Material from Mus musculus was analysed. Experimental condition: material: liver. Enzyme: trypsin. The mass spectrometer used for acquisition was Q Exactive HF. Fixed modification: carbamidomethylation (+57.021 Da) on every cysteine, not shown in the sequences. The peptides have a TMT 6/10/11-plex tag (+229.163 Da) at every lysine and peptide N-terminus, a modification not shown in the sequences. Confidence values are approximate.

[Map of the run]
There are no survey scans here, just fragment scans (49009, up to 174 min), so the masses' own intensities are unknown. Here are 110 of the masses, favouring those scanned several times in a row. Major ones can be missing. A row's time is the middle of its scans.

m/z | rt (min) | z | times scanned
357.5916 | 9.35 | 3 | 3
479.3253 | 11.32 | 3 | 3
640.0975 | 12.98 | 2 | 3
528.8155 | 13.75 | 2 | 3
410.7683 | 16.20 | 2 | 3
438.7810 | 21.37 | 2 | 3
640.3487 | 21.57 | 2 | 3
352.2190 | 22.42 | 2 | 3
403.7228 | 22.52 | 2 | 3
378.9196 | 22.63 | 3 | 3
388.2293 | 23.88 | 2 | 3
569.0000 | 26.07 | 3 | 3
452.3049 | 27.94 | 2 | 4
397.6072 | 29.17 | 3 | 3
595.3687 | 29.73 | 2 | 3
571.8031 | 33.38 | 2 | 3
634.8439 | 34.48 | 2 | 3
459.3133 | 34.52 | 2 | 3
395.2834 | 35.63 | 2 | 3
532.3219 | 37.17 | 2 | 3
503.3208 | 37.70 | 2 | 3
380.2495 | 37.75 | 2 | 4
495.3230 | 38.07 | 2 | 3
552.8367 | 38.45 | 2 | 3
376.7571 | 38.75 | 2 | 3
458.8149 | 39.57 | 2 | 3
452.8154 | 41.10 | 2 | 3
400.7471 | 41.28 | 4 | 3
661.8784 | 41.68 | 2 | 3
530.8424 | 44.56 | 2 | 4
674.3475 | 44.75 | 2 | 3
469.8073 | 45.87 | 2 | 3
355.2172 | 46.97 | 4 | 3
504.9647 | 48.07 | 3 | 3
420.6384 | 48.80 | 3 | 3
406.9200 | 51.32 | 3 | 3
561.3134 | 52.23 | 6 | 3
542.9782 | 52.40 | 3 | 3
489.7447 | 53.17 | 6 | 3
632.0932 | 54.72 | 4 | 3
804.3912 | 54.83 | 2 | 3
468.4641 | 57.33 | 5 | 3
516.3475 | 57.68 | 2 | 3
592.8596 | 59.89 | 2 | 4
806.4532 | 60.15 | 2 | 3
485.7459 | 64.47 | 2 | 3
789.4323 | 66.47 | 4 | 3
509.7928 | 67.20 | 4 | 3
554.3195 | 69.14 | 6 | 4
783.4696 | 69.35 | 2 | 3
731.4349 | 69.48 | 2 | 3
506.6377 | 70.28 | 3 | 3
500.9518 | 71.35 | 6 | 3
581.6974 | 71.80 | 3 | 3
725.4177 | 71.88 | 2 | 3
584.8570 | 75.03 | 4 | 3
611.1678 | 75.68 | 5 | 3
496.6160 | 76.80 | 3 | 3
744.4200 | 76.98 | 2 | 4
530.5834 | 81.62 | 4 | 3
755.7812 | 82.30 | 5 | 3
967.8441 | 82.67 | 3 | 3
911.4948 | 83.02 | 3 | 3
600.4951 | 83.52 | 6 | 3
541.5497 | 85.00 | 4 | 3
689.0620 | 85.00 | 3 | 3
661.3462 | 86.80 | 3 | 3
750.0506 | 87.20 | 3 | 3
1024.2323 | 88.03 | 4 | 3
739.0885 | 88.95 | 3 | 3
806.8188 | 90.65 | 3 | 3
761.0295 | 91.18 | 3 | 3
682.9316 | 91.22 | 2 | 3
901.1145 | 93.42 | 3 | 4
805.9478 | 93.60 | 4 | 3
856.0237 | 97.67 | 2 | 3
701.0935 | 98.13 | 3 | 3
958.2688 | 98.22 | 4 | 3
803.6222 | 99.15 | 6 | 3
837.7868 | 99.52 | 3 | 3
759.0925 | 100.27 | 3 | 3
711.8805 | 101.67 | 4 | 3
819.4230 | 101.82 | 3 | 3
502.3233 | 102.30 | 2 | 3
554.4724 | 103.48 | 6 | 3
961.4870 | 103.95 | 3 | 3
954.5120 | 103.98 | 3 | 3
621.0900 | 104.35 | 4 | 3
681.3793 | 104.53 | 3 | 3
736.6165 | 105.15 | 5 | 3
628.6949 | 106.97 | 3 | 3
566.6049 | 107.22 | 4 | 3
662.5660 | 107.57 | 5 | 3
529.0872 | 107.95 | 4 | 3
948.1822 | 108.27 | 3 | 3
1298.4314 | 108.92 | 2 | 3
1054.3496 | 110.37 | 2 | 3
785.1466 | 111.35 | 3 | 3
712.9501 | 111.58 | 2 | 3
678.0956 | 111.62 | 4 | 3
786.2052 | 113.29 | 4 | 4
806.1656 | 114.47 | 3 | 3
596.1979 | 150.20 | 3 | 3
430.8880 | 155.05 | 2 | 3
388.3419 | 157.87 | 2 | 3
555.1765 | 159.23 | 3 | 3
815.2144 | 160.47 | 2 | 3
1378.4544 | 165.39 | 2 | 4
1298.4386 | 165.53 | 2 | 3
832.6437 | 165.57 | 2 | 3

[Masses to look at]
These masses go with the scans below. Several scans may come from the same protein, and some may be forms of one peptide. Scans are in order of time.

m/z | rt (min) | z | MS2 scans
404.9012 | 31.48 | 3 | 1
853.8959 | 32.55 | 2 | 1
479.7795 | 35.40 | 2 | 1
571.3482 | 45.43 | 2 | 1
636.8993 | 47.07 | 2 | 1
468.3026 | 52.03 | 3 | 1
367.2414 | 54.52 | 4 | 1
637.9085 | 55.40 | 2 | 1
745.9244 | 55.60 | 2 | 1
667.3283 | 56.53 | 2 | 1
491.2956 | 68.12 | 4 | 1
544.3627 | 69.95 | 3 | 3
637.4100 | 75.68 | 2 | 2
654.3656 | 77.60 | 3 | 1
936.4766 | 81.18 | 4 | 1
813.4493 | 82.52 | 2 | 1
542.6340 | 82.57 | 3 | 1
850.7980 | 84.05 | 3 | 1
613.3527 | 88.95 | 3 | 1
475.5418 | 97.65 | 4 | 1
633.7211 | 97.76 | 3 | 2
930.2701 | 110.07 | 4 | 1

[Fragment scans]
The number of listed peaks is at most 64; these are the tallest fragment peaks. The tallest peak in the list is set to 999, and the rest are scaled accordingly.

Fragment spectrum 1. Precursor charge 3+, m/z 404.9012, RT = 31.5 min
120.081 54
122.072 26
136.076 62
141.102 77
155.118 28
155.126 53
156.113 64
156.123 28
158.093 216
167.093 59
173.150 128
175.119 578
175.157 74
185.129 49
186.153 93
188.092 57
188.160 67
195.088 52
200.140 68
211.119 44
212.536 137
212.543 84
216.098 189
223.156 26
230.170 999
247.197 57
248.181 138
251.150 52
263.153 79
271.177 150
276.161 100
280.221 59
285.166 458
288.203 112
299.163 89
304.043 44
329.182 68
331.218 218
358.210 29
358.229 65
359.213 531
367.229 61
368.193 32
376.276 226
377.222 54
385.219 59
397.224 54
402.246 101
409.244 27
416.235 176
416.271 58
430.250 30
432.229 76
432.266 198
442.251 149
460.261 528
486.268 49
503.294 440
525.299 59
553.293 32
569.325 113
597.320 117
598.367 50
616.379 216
Assignment: ETHLTNLR, very high
From: ELKS/Rab6-interacting/CAST family member 1 (Erc1, Q99MI1)
Assigned peaks: 175.119 -> y1; 288.203 -> y2; 402.246 -> y3; 503.294 -> y4; 616.379 -> y5; 377.222 -> y6++; 359.213 -> b1; 460.261 -> b2; 597.320 -> b3; 299.163 -> b3++; 158.093 -> y1-NH3; 271.177 -> y2-NH3; 385.219 -> y3-NH3; 486.268 -> y4-NH3; 598.367 -> y5-H2O; 442.251 -> b2-H2O; 397.224 -> b5-H2O++; 331.218 -> a1; 432.266 -> a2; 569.325 -> a3; 216.098 -> TN internal; 223.156 -> HL-CO internal; 251.150 -> HL internal; 329.182 -> LTN internal; 230.170 -> whole tag

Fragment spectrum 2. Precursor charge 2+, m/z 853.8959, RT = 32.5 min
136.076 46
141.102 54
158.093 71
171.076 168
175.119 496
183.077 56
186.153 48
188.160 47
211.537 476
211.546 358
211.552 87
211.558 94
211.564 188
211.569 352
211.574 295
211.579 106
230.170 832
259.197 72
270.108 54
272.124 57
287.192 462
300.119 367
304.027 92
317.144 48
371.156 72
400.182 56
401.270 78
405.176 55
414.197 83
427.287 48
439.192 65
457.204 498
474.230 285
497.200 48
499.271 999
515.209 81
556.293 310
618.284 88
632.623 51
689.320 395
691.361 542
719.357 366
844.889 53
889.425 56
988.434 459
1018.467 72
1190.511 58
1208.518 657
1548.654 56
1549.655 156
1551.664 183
Assignment: GPDGYP(+15.99)GEAGSP(+15.99)GER, moderate
From: Collagen alpha-2(VI) chain (Col6a2, Q02788), if the peptide is right
Assigned peaks: 175.119 -> y1; 474.230 -> y4; 618.284 -> y6; 689.320 -> y7; 988.434 -> y10; 1208.518 -> y12; 287.192 -> b1; 499.271 -> b3; 556.293 -> b4; 719.357 -> b5; 889.425 -> b7; 1018.467 -> b8; 158.093 -> y1-NH3; 457.204 -> y4-NH3; 1190.511 -> y12-H2O; 259.197 -> a1; 691.361 -> a5; 844.889 -> p-H2O++; 171.076 -> P(+15.99)G internal; 270.108 -> PDG internal; 300.119 -> P(+15.99)GE internal; 371.156 -> P(+15.99)GEA internal; 515.209 -> P(+15.99)GEAGS internal; 136.076 -> imm(Y); 230.170 -> whole tag

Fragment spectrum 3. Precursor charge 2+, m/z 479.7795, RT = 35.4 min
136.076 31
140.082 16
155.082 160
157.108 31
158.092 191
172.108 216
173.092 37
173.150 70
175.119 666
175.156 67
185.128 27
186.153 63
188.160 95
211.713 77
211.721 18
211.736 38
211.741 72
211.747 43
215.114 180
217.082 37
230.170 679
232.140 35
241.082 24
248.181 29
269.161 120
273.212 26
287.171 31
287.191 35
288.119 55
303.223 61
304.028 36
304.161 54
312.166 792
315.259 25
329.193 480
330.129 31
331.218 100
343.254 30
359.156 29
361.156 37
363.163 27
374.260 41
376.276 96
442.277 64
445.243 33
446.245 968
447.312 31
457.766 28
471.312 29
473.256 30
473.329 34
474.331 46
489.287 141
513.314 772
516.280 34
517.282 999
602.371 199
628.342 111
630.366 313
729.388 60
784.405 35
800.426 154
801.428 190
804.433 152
Assignment: TDAIPGR, very high
From: Cytochrome c oxidase subunit 2 (Mtco2, P00405)
Assigned peaks: 175.119 -> y1; 232.140 -> y2; 329.193 -> y3; 442.277 -> y4; 513.314 -> y5; 628.342 -> y6; 331.218 -> b1; 446.245 -> b2; 517.282 -> b3; 630.366 -> b4; 157.108 -> y1-H2O; 158.092 -> y1-NH3; 215.114 -> y2-NH3; 312.166 -> y3-NH3; 303.223 -> a1; 489.287 -> a3; 602.371 -> a4; 155.082 -> PG internal; 185.128 -> AI internal; 230.170 -> whole tag

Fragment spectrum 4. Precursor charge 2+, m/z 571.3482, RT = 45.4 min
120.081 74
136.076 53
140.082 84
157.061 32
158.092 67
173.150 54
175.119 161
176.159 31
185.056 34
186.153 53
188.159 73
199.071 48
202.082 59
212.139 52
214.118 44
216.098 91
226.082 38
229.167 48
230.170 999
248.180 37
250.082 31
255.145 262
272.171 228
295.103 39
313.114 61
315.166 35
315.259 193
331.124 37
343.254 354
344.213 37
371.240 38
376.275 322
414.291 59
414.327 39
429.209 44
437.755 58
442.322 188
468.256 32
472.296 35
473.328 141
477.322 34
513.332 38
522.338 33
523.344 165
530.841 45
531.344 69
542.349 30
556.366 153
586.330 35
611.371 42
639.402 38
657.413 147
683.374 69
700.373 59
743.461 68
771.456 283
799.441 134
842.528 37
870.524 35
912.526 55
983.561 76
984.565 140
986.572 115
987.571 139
Assignment: IVNTNVPR, very high
From: Macrophage migration inhibitory factor (Mif, P34884)
Assigned peaks: 175.119 -> y1; 272.171 -> y2; 371.240 -> y3; 586.330 -> y5; 700.373 -> y6; 799.441 -> y7; 343.254 -> b1; 442.322 -> b2; 556.366 -> b3; 657.413 -> b4; 771.456 -> b5; 870.524 -> b6; 158.092 -> y1-NH3; 255.145 -> y2-NH3; 468.256 -> y4-NH3; 639.402 -> b4-H2O; 315.259 -> a1; 414.327 -> a2; 743.461 -> a5; 842.528 -> a6; 315.166 -> VNT internal; 429.209 -> VNTN internal; 230.170 -> whole tag

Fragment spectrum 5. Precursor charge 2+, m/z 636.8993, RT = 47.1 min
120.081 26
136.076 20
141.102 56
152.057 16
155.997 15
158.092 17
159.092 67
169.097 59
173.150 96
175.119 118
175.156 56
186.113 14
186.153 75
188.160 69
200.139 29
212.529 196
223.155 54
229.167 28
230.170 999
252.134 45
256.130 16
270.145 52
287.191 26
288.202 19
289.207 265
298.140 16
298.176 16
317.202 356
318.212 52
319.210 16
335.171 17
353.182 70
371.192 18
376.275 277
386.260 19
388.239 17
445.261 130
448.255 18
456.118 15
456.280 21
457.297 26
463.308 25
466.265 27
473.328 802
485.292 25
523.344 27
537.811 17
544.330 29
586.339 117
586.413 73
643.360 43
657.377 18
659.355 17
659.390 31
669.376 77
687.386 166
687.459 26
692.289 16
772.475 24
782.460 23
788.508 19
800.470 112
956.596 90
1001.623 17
Assignment: SPATTLPK, very high
From: Microtubule-associated protein 4 (Map4, P27546)
Assigned peaks: 376.275 -> y1; 473.328 -> y2; 586.413 -> y3; 687.459 -> y4; 788.508 -> y5; 956.596 -> y7; 317.202 -> b1; 485.292 -> b3; 586.339 -> b4; 687.386 -> b5; 800.470 -> b6; 669.376 -> b5-H2O; 782.460 -> b6-H2O; 289.207 -> a1; 386.260 -> a2; 457.297 -> a3; 659.390 -> a5; 772.475 -> a6; 141.102 -> PA-CO internal; 169.097 -> PA internal; 252.134 -> PAT-H2O internal; 270.145 -> PAT internal; 371.192 -> PATT internal; 230.170 -> whole tag

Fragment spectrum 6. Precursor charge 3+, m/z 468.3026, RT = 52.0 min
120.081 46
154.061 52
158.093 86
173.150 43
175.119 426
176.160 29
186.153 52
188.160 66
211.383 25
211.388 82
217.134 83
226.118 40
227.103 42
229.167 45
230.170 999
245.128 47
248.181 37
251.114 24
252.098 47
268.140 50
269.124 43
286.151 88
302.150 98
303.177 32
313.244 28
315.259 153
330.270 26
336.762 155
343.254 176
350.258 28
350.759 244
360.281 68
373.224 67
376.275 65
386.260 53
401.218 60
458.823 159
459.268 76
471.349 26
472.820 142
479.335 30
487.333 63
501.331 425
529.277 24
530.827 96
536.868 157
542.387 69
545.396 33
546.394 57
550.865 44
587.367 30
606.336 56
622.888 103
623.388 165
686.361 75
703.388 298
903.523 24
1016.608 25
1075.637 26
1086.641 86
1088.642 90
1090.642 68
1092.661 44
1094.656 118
Assignment: LKPFGVQR, very high
From: Glyoxylate reductase/hydroxypyruvate reductase (Grhpr, Q91Z53)
Assigned peaks: 175.119 -> y1; 303.177 -> y2; 459.268 -> y4; 606.336 -> y5; 703.388 -> y6; 530.827 -> y7++; 343.254 -> b1; 350.759 -> b2++; 472.820 -> b4++; 501.331 -> b5++; 550.865 -> b6++; 158.093 -> y1-NH3; 286.151 -> y2-NH3; 686.361 -> y6-NH3; 315.259 -> a1; 302.150 -> PFG internal; 401.218 -> PFGV internal; 529.277 -> PFGVQ internal; 120.081 -> imm(F); 230.170 -> whole tag

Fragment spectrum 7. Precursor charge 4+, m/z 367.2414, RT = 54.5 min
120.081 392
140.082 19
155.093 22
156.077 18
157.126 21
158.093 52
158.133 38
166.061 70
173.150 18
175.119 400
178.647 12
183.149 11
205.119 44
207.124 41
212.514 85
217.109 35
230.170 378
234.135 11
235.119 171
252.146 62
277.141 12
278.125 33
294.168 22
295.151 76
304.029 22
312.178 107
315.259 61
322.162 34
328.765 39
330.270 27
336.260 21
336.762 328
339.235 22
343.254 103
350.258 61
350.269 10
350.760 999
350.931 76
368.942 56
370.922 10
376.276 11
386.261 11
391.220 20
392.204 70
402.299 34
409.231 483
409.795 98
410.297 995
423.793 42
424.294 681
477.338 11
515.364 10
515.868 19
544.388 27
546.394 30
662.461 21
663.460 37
Assignment: IKFPLPHR, very high
From: Large ribosomal subunit protein eL20 (Rpl18a, P62717)
Assigned peaks: 175.119 -> y1; 312.178 -> y2; 409.231 -> y3; 205.119 -> y3++; 343.254 -> b1; 350.760 -> b2++; 424.294 -> b3++; 158.093 -> y1-NH3; 294.168 -> y2-H2O; 295.151 -> y2-NH3; 391.220 -> y3-H2O; 392.204 -> y3-NH3; 315.259 -> a1; 207.124 -> PH-CO internal; 235.119 -> PH internal; 120.081 -> imm(F); 230.170 -> whole tag

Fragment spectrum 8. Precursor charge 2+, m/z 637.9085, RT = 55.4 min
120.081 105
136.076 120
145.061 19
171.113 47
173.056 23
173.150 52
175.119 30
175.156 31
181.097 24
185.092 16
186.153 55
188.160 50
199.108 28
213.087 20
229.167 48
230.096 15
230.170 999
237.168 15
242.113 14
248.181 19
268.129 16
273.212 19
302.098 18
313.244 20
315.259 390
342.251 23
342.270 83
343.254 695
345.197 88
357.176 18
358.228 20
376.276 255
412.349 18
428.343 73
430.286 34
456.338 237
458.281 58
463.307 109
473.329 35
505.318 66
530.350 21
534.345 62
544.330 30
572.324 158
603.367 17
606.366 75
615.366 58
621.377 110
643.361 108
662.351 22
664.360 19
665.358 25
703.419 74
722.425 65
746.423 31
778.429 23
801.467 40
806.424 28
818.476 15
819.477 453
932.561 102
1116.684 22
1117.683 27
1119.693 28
Assignment: IIPTSASK, very high
From: Vesicle-associated membrane protein-associated protein B (Vapb, Q9QY76)
Assigned peaks: 376.276 -> y1; 463.307 -> y2; 534.345 -> y3; 621.377 -> y4; 722.425 -> y5; 819.477 -> y6; 932.561 -> y7; 343.254 -> b1; 456.338 -> b2; 603.367 -> y4-H2O; 801.467 -> y6-H2O; 315.259 -> a1; 428.343 -> a2; 171.113 -> PT-CO internal; 181.097 -> PT-H2O internal; 199.108 -> PT internal; 357.176 -> PTSA internal; 230.170 -> whole tag

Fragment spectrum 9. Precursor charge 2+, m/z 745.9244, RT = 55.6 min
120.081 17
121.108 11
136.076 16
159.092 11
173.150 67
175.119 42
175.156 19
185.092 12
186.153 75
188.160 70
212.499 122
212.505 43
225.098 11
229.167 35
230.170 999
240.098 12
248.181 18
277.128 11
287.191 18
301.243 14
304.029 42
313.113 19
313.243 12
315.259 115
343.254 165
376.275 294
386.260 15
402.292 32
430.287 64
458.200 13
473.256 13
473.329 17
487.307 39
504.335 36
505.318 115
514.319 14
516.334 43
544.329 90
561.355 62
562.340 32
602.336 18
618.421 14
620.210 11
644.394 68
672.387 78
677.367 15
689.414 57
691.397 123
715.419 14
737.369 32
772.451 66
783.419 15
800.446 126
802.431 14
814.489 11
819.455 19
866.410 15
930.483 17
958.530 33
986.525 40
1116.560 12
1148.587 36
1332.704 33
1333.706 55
Assignment: LSNQQWEK, very high
From: Antigen-presenting glycoprotein CD1d1 (Cd1d1, P11609) (or a close relative)
Assigned peaks: 376.275 -> y1; 505.318 -> y2; 691.397 -> y3; 819.455 -> y4; 1148.587 -> y7; 343.254 -> b1; 430.287 -> b2; 544.329 -> b3; 672.387 -> b4; 800.446 -> b5; 986.525 -> b6; 487.307 -> y2-H2O; 802.431 -> y4-NH3; 930.483 -> y5-NH3; 783.419 -> b5-NH3; 315.259 -> a1; 402.292 -> a2; 516.334 -> a3; 644.394 -> a4; 772.451 -> a5; 958.530 -> a6; 458.200 -> SNQQ internal; 159.092 -> imm(W); 230.170 -> whole tag

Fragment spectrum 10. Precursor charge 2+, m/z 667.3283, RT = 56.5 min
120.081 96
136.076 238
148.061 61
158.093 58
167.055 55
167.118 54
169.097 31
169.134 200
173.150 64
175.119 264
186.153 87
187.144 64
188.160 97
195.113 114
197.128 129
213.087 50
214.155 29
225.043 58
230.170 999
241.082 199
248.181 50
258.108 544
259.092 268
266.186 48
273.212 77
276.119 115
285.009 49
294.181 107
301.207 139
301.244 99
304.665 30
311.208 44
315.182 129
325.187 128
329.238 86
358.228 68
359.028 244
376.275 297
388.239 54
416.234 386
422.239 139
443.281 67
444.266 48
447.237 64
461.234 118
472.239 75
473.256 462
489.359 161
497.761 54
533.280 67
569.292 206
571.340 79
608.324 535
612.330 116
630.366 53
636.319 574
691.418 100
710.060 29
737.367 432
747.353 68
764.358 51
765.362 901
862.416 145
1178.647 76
Assignment: ADGYEPPVQE, very high
From: Small ribosomal subunit protein eS1 (Rps3a, P97351)
Assigned peaks: 148.061 -> y1; 276.119 -> y2; 472.239 -> y4; 569.292 -> y5; 301.207 -> b1; 416.234 -> b2; 473.256 -> b3; 636.319 -> b4; 765.362 -> b5; 862.416 -> b6; 258.108 -> y2-H2O; 259.092 -> y2-NH3; 747.353 -> b5-H2O; 273.212 -> a1; 388.239 -> a2; 608.324 -> a4; 737.367 -> a5; 167.118 -> PP-CO internal; 169.134 -> PV-CO internal; 195.113 -> PP internal; 197.128 -> PV internal; 294.181 -> PPV internal; 325.187 -> PVQ internal; 422.239 -> PPVQ internal; 136.076 -> imm(Y); 230.170 -> whole tag

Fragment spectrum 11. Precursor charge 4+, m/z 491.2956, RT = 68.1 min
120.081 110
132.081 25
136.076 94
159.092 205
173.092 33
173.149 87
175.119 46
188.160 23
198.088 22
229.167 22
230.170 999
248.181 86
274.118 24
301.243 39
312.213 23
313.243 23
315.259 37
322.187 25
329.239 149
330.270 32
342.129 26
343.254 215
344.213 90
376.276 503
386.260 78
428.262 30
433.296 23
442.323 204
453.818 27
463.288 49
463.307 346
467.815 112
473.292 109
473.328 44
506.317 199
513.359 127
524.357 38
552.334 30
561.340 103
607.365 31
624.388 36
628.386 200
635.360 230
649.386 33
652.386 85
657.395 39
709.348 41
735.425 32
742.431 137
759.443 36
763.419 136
Assignment: VIADNVKDWSK, very high
From: Triosephosphate isomerase (Tpi1, P17751)
Assigned peaks: 376.276 -> y1; 463.307 -> y2; 649.386 -> y3; 561.340 -> y5++; 329.239 -> b1; 442.323 -> b2; 513.359 -> b3; 628.386 -> b4; 742.431 -> b5; 657.395 -> b8++; 552.334 -> y5-H2O++; 301.243 -> a1; 159.092 -> imm(W); 230.170 -> whole tag

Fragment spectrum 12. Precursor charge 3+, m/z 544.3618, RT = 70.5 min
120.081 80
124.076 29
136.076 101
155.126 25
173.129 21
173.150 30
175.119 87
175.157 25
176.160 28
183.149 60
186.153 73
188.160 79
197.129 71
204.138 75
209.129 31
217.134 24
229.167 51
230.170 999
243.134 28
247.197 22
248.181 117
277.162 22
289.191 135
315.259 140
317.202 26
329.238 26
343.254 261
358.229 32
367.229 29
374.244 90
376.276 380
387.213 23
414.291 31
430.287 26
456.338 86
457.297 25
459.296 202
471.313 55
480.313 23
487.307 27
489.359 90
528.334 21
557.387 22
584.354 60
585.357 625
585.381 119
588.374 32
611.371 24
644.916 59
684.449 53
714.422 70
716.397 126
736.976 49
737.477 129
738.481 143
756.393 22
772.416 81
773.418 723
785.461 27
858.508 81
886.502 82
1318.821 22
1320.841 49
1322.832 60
Assignment: ILEVVKDK, low / LLEEALKK, very low
From: Cytochrome c oxidase subunit 5A, mitochondrial (Cox5a, P12787), if the peptide is right
Assigned peaks, taking the likeliest candidate: 376.276 -> y1; 588.374 -> y6++; 644.916 -> y7++; 343.254 -> b1; 456.338 -> b2; 585.381 -> b3; 684.449 -> b4; 315.259 -> a1; 557.387 -> a3; 230.170 -> whole tag

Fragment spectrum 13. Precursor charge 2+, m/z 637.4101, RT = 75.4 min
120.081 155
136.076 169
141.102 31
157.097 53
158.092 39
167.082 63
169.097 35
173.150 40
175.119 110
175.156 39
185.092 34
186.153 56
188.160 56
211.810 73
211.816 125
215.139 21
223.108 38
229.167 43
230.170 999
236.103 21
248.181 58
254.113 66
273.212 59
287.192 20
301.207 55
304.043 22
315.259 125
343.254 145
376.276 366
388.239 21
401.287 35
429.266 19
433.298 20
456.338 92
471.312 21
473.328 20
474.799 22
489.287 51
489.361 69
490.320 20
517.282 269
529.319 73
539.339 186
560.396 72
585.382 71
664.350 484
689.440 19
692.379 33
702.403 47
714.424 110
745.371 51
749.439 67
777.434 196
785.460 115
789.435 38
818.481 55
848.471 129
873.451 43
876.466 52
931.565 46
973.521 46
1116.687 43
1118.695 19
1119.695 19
Assignment: LLEEALK, very high
From: Lipolysis-stimulated lipoprotein receptor (Lsr, Q99KG5)
Assigned peaks: 376.276 -> y1; 489.361 -> y2; 560.396 -> y3; 689.440 -> y4; 818.481 -> y5; 931.565 -> y6; 343.254 -> b1; 456.338 -> b2; 585.382 -> b3; 714.424 -> b4; 785.460 -> b5; 315.259 -> a1; 230.170 -> whole tag

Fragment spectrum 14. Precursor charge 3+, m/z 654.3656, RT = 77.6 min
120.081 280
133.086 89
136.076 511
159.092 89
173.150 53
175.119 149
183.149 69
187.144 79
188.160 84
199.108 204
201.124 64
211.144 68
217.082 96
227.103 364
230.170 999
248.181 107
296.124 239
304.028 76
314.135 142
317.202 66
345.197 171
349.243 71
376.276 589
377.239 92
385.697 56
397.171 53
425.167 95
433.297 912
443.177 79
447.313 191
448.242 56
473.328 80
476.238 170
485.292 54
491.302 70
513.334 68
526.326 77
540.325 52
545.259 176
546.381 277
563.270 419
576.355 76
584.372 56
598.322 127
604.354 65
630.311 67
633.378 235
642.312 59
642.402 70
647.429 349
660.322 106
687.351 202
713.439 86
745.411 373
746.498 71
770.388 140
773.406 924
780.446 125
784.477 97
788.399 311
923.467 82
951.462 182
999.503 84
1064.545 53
Assignment: DMSPLPESEVTLGK, high
From: Microtubule-associated protein 4 (Map4, P27546)
Assigned peaks: 376.276 -> y1; 433.297 -> y2; 546.381 -> y3; 647.429 -> y4; 746.498 -> y5; 345.197 -> b1; 476.238 -> b2; 563.270 -> b3; 660.322 -> b4; 773.406 -> b5; 999.503 -> b7; 545.259 -> b3-H2O; 642.312 -> b4-H2O; 317.202 -> a1; 448.242 -> a2; 745.411 -> a5; 296.124 -> PES-H2O internal; 314.135 -> PES internal; 443.177 -> PESE internal; 230.170 -> whole tag

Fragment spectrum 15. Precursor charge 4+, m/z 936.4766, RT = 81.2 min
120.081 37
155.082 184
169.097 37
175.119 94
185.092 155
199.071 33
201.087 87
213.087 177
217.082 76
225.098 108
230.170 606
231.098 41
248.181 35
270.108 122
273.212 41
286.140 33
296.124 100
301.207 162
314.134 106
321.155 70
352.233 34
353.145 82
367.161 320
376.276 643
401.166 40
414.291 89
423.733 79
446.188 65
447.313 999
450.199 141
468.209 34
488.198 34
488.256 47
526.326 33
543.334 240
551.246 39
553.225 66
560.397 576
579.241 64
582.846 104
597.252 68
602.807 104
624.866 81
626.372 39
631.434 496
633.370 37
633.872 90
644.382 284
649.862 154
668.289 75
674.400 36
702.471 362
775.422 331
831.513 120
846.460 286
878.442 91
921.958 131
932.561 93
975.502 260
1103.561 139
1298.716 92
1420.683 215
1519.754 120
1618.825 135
Assignment: ALETMAEQTTDVVHSPSTDTTPGPDTEAALAK, very high
From: Microtubule-associated protein 4 (Map4, P27546)
Assigned peaks: 376.276 -> y1; 447.313 -> y2; 560.397 -> y3; 631.434 -> y4; 702.471 -> y5; 831.513 -> y6; 932.561 -> y7; 1298.716 -> y11; 649.862 -> y11++; 301.207 -> b1; 414.291 -> b2; 543.334 -> b3; 644.382 -> b4; 775.422 -> b5; 846.460 -> b6; 975.502 -> b7; 1103.561 -> b8; 1420.683 -> b11; 1519.754 -> b12; 1618.825 -> b13; 878.442 -> b14++; 921.958 -> b15++; 626.372 -> b4-H2O; 273.212 -> a1; 155.082 -> PG internal; 185.092 -> SP internal; 199.071 -> TD-H2O internal; 201.087 -> AE internal; 213.087 -> PD internal; 217.082 -> TD internal; 225.098 -> HS internal; 231.098 -> ET internal; 270.108 -> GPD internal; 286.140 -> PST internal; 296.124 -> PDT-H2O internal; 314.134 -> PDT internal; 367.161 -> PGPD internal; 401.166 -> PSTD internal; 446.188 -> QTTD internal; 468.209 -> PGPDT internal; 597.252 -> PGPDTE internal; 230.170 -> whole tag

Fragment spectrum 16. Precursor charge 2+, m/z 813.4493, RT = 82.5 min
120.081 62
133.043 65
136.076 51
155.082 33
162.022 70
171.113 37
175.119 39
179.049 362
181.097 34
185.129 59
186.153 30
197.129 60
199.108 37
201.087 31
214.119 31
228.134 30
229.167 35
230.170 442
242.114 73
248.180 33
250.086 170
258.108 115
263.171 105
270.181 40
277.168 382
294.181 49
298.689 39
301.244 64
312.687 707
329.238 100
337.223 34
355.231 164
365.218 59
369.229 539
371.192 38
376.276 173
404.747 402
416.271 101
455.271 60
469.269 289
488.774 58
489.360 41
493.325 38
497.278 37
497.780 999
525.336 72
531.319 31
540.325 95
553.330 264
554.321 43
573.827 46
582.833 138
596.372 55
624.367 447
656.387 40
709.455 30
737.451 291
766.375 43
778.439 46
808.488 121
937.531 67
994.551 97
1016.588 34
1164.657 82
Assignment: VSHALAEGLGVIAC, very high
From: Triosephosphate isomerase (Tpi1, P17751)
Assigned peaks: 179.049 -> y1; 250.086 -> y2; 329.238 -> b1; 416.271 -> b2; 553.330 -> b3; 624.367 -> b4; 737.451 -> b5; 808.488 -> b6; 937.531 -> b7; 469.269 -> b7++; 994.551 -> b8; 497.780 -> b8++; 554.321 -> b9++; 1164.657 -> b10; 582.833 -> b10++; 488.774 -> b8-H2O++; 573.827 -> b10-H2O++; 301.244 -> a1; 525.336 -> a3; 596.372 -> a4; 709.455 -> a5; 171.113 -> GL internal; 185.129 -> AL internal; 201.087 -> AE internal; 228.134 -> GLG internal; 258.108 -> AEG internal; 270.181 -> LGV internal; 371.192 -> LAEG internal; 133.043 -> imm(C(cam)); 230.170 -> whole tag

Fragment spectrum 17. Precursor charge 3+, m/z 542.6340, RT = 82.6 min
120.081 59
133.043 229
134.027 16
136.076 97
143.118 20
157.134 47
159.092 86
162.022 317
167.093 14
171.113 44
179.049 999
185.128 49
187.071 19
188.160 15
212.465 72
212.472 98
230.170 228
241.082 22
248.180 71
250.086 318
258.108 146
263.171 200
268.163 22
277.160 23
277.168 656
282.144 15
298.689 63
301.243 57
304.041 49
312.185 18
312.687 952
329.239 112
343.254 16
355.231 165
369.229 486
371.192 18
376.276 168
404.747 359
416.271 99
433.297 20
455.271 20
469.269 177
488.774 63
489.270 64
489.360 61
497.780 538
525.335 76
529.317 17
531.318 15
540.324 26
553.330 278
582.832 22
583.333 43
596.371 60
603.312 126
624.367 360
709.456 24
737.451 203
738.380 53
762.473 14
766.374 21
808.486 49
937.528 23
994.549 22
The same neutral mass as scan 16, in a different charge state and at about the same time. Recurring here: scan 16's b6, b7, b7++, b8, b8++, b10++, y1 and y2.
Assignment: VSHALAEGLGVIAC, very high
From: Triosephosphate isomerase (Tpi1, P17751)
Assigned peaks: 179.049 -> y1; 250.086 -> y2; 329.239 -> b1; 416.271 -> b2; 553.330 -> b3; 277.168 -> b3++; 624.367 -> b4; 312.687 -> b4++; 737.451 -> b5; 369.229 -> b5++; 808.486 -> b6; 404.747 -> b6++; 937.528 -> b7; 469.269 -> b7++; 994.549 -> b8; 497.780 -> b8++; 582.832 -> b10++; 268.163 -> b3-H2O++; 488.774 -> b8-H2O++; 301.243 -> a1; 525.335 -> a3; 596.371 -> a4; 709.456 -> a5; 143.118 -> GL-CO internal; 157.134 -> AL-CO internal; 171.113 -> GL internal; 185.128 -> AL internal; 187.071 -> EG internal; 258.108 -> AEG internal; 371.192 -> LAEG internal; 133.043 -> imm(C(cam)); 230.170 -> whole tag

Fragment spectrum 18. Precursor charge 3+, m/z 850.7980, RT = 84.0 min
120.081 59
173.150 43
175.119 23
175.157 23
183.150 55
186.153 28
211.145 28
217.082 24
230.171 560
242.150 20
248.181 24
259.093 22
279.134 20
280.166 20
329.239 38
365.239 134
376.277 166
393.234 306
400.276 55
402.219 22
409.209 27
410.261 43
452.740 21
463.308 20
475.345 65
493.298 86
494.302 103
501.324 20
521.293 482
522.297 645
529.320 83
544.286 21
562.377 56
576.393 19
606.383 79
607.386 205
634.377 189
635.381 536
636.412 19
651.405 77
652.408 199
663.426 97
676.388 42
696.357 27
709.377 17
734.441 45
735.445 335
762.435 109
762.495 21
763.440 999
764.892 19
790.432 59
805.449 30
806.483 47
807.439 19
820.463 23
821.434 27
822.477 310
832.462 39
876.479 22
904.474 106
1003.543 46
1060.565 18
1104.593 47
Assignment: VAEFNNVTPLSEEEVTSVK, high
From: Microtubule-associated protein 4 (Map4, P27546)
Assigned peaks: 376.277 -> y1; 475.345 -> y2; 562.377 -> y3; 663.426 -> y4; 762.495 -> y5; 329.239 -> b1; 400.276 -> b2; 529.320 -> b3; 676.388 -> b4; 790.432 -> b5; 904.474 -> b6; 1003.543 -> b7; 1104.593 -> b8; 501.324 -> a3; 762.435 -> a5; 876.479 -> a6; 120.081 -> imm(F); 230.171 -> whole tag

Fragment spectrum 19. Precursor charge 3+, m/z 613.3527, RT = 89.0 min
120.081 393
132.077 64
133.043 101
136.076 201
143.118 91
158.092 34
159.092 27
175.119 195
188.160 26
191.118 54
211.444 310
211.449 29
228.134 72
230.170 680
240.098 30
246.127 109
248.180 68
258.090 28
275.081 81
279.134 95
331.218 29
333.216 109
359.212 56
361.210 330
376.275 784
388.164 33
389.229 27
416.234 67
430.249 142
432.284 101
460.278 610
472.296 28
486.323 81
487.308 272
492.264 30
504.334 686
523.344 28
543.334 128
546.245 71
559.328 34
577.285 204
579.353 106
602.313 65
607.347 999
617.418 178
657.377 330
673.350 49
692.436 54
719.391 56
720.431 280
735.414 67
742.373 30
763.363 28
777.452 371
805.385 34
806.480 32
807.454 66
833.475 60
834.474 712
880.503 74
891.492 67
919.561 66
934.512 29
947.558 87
Assignment: MVFIGGINCLQK, very high
From: UDP-glucuronosyltransferase 1A1 (Ugt1a1, Q63886) (or a close relative)
Assigned peaks: 376.275 -> y1; 504.334 -> y2; 617.418 -> y3; 389.229 -> y4++; 891.492 -> y5; 361.210 -> b1; 460.278 -> b2; 607.347 -> b3; 720.431 -> b4; 777.452 -> b5; 834.474 -> b6; 947.558 -> b7; 486.323 -> y2-H2O; 487.308 -> y2-NH3; 333.216 -> a1; 432.284 -> a2; 579.353 -> a3; 692.436 -> a4; 806.480 -> a6; 919.561 -> a7; 228.134 -> IN internal; 275.081 -> NC internal; 388.164 -> INC internal; 120.081 -> imm(F); 133.043 -> imm(C(cam)); 230.170 -> whole tag

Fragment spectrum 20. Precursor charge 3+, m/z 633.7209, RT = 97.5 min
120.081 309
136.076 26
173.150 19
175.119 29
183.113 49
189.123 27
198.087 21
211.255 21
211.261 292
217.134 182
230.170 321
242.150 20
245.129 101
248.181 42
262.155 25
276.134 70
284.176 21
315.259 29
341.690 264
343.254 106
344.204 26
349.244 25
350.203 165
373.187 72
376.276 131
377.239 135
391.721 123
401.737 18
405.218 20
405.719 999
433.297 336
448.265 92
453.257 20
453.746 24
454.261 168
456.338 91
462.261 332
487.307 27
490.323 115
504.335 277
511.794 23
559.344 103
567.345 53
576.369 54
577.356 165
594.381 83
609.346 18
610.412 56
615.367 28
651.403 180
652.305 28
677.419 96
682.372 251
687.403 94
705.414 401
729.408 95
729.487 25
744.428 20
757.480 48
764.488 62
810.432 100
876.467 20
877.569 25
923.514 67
Assignment: SHIDQLVLIFAGK, very high
From: Ubiquilin-1 (Ubqln1, Q8R317)
Assigned peaks: 376.276 -> y1; 433.297 -> y2; 504.335 -> y3; 651.403 -> y4; 764.488 -> y5; 877.569 -> y6; 454.261 -> b2; 567.345 -> b3; 284.176 -> b3++; 682.372 -> b4; 341.690 -> b4++; 810.432 -> b5; 405.719 -> b5++; 923.514 -> b6; 462.261 -> b6++; 511.794 -> b7++; 487.307 -> y3-NH3; 453.257 -> b6-H2O++; 453.746 -> b6-NH3++; 242.150 -> QL internal; 276.134 -> FAG internal; 120.081 -> imm(F); 230.170 -> whole tag

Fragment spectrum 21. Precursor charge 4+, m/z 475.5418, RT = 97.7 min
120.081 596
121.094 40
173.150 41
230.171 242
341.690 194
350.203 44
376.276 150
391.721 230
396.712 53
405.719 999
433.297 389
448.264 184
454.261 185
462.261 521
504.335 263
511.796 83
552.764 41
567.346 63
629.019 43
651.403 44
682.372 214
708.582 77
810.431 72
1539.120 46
The same neutral mass as scan 20, in a different charge state and at about the same time. Recurring here: that scan's b5, b5++, b6++, b7++, y1, y2, y3 and y4.
Assignment: SHIDQLVLIFAGK, very high
From: Ubiquilin-1 (Ubqln1, Q8R317)
Assigned peaks: 376.276 -> y1; 433.297 -> y2; 504.335 -> y3; 651.403 -> y4; 454.261 -> b2; 567.346 -> b3; 682.372 -> b4; 341.690 -> b4++; 810.431 -> b5; 405.719 -> b5++; 462.261 -> b6++; 511.796 -> b7++; 396.712 -> b5-H2O++; 120.081 -> imm(F); 230.171 -> whole tag

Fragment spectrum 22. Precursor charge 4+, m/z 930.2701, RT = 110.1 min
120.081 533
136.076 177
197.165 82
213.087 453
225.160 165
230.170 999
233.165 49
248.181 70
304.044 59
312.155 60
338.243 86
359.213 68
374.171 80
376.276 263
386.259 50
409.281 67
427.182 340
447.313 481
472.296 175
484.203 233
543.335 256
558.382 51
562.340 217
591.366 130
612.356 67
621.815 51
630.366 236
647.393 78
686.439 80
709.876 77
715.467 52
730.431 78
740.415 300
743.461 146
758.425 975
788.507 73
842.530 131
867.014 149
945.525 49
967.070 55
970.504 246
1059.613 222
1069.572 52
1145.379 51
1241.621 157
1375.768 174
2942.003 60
Assignment: ELASQPDVDGFLVGGASLKPEFVDIIN(+0.98)AK, very high
From: Triosephosphate isomerase (Tpi1, P17751)
Assigned peaks: 376.276 -> y1; 447.313 -> y2; 562.340 -> y3; 788.507 -> y5; 1375.768 -> y10; 867.014 -> y11++; 967.070 -> y13++; 1059.613 -> y16++; 359.213 -> b1; 472.296 -> b2; 543.335 -> b3; 630.366 -> b4; 758.425 -> b5; 970.504 -> b7; 1069.572 -> b8; 1241.621 -> b10; 612.356 -> b4-H2O; 740.415 -> b5-H2O; 730.431 -> a5; 213.087 -> PD internal; 312.155 -> PDV internal; 374.171 -> PEF internal; 427.182 -> PDVD internal; 484.203 -> PDVDG internal; 558.382 -> SLK internal; 120.081 -> imm(F); 230.170 -> whole tag

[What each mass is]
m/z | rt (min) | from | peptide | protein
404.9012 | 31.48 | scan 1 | ETHLTNLR | Erc1
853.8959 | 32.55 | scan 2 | GPDGYP(+15.99)GEAGSP(+15.99)GER (uncertain) | Col6a2, if the peptide is right
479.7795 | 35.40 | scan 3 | TDAIPGR | Mtco2
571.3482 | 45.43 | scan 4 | IVNTNVPR | Mif
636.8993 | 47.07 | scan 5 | SPATTLPK | Map4
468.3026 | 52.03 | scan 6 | LKPFGVQR | Grhpr
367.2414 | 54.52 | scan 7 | IKFPLPHR | Rpl18a
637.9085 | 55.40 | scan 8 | IIPTSASK | Vapb
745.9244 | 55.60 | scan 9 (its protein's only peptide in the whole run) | LSNQQWEK | Cd1d1 (or a close relative) (rests on one peptide)
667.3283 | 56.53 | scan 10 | ADGYEPPVQE | Rps3a
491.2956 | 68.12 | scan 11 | VIADNVKDWSK | Tpi1
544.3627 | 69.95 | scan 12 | ILEVVKDK (uncertain) | Cox5a, if the peptide is right
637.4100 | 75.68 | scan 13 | LLEEALK | Lsr
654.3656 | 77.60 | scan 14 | DMSPLPESEVTLGK | Map4
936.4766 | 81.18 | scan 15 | ALETMAEQTTDVVHSPSTDTTPGPDTEAALAK | Map4
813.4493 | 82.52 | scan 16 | VSHALAEGLGVIAC | Tpi1
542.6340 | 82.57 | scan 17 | VSHALAEGLGVIAC | Tpi1
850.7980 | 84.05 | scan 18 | VAEFNNVTPLSEEEVTSVK | Map4
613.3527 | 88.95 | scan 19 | MVFIGGINCLQK | Ugt1a1 (or a close relative)
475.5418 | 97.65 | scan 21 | SHIDQLVLIFAGK | Ubqln1
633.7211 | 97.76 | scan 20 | SHIDQLVLIFAGK | Ubqln1
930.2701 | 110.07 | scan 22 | ELASQPDVDGFLVGGASLKPEFVDIIN(+0.98)AK | Tpi1

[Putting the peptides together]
- Scans 5, 14, 15 and 18: 4 peptides of Microtubule-associated protein 4 (Map4, P27546). These scans cover residues 240-271, 473-486, 496-514 and 798-805 of its 1125 residues.
- Scans 11, 16, 17 and 22: 3 peptides of Triosephosphate isomerase (Tpi1, P17751). These scans cover residues 114-127, 150-160 and 220-248 of its 249 residues.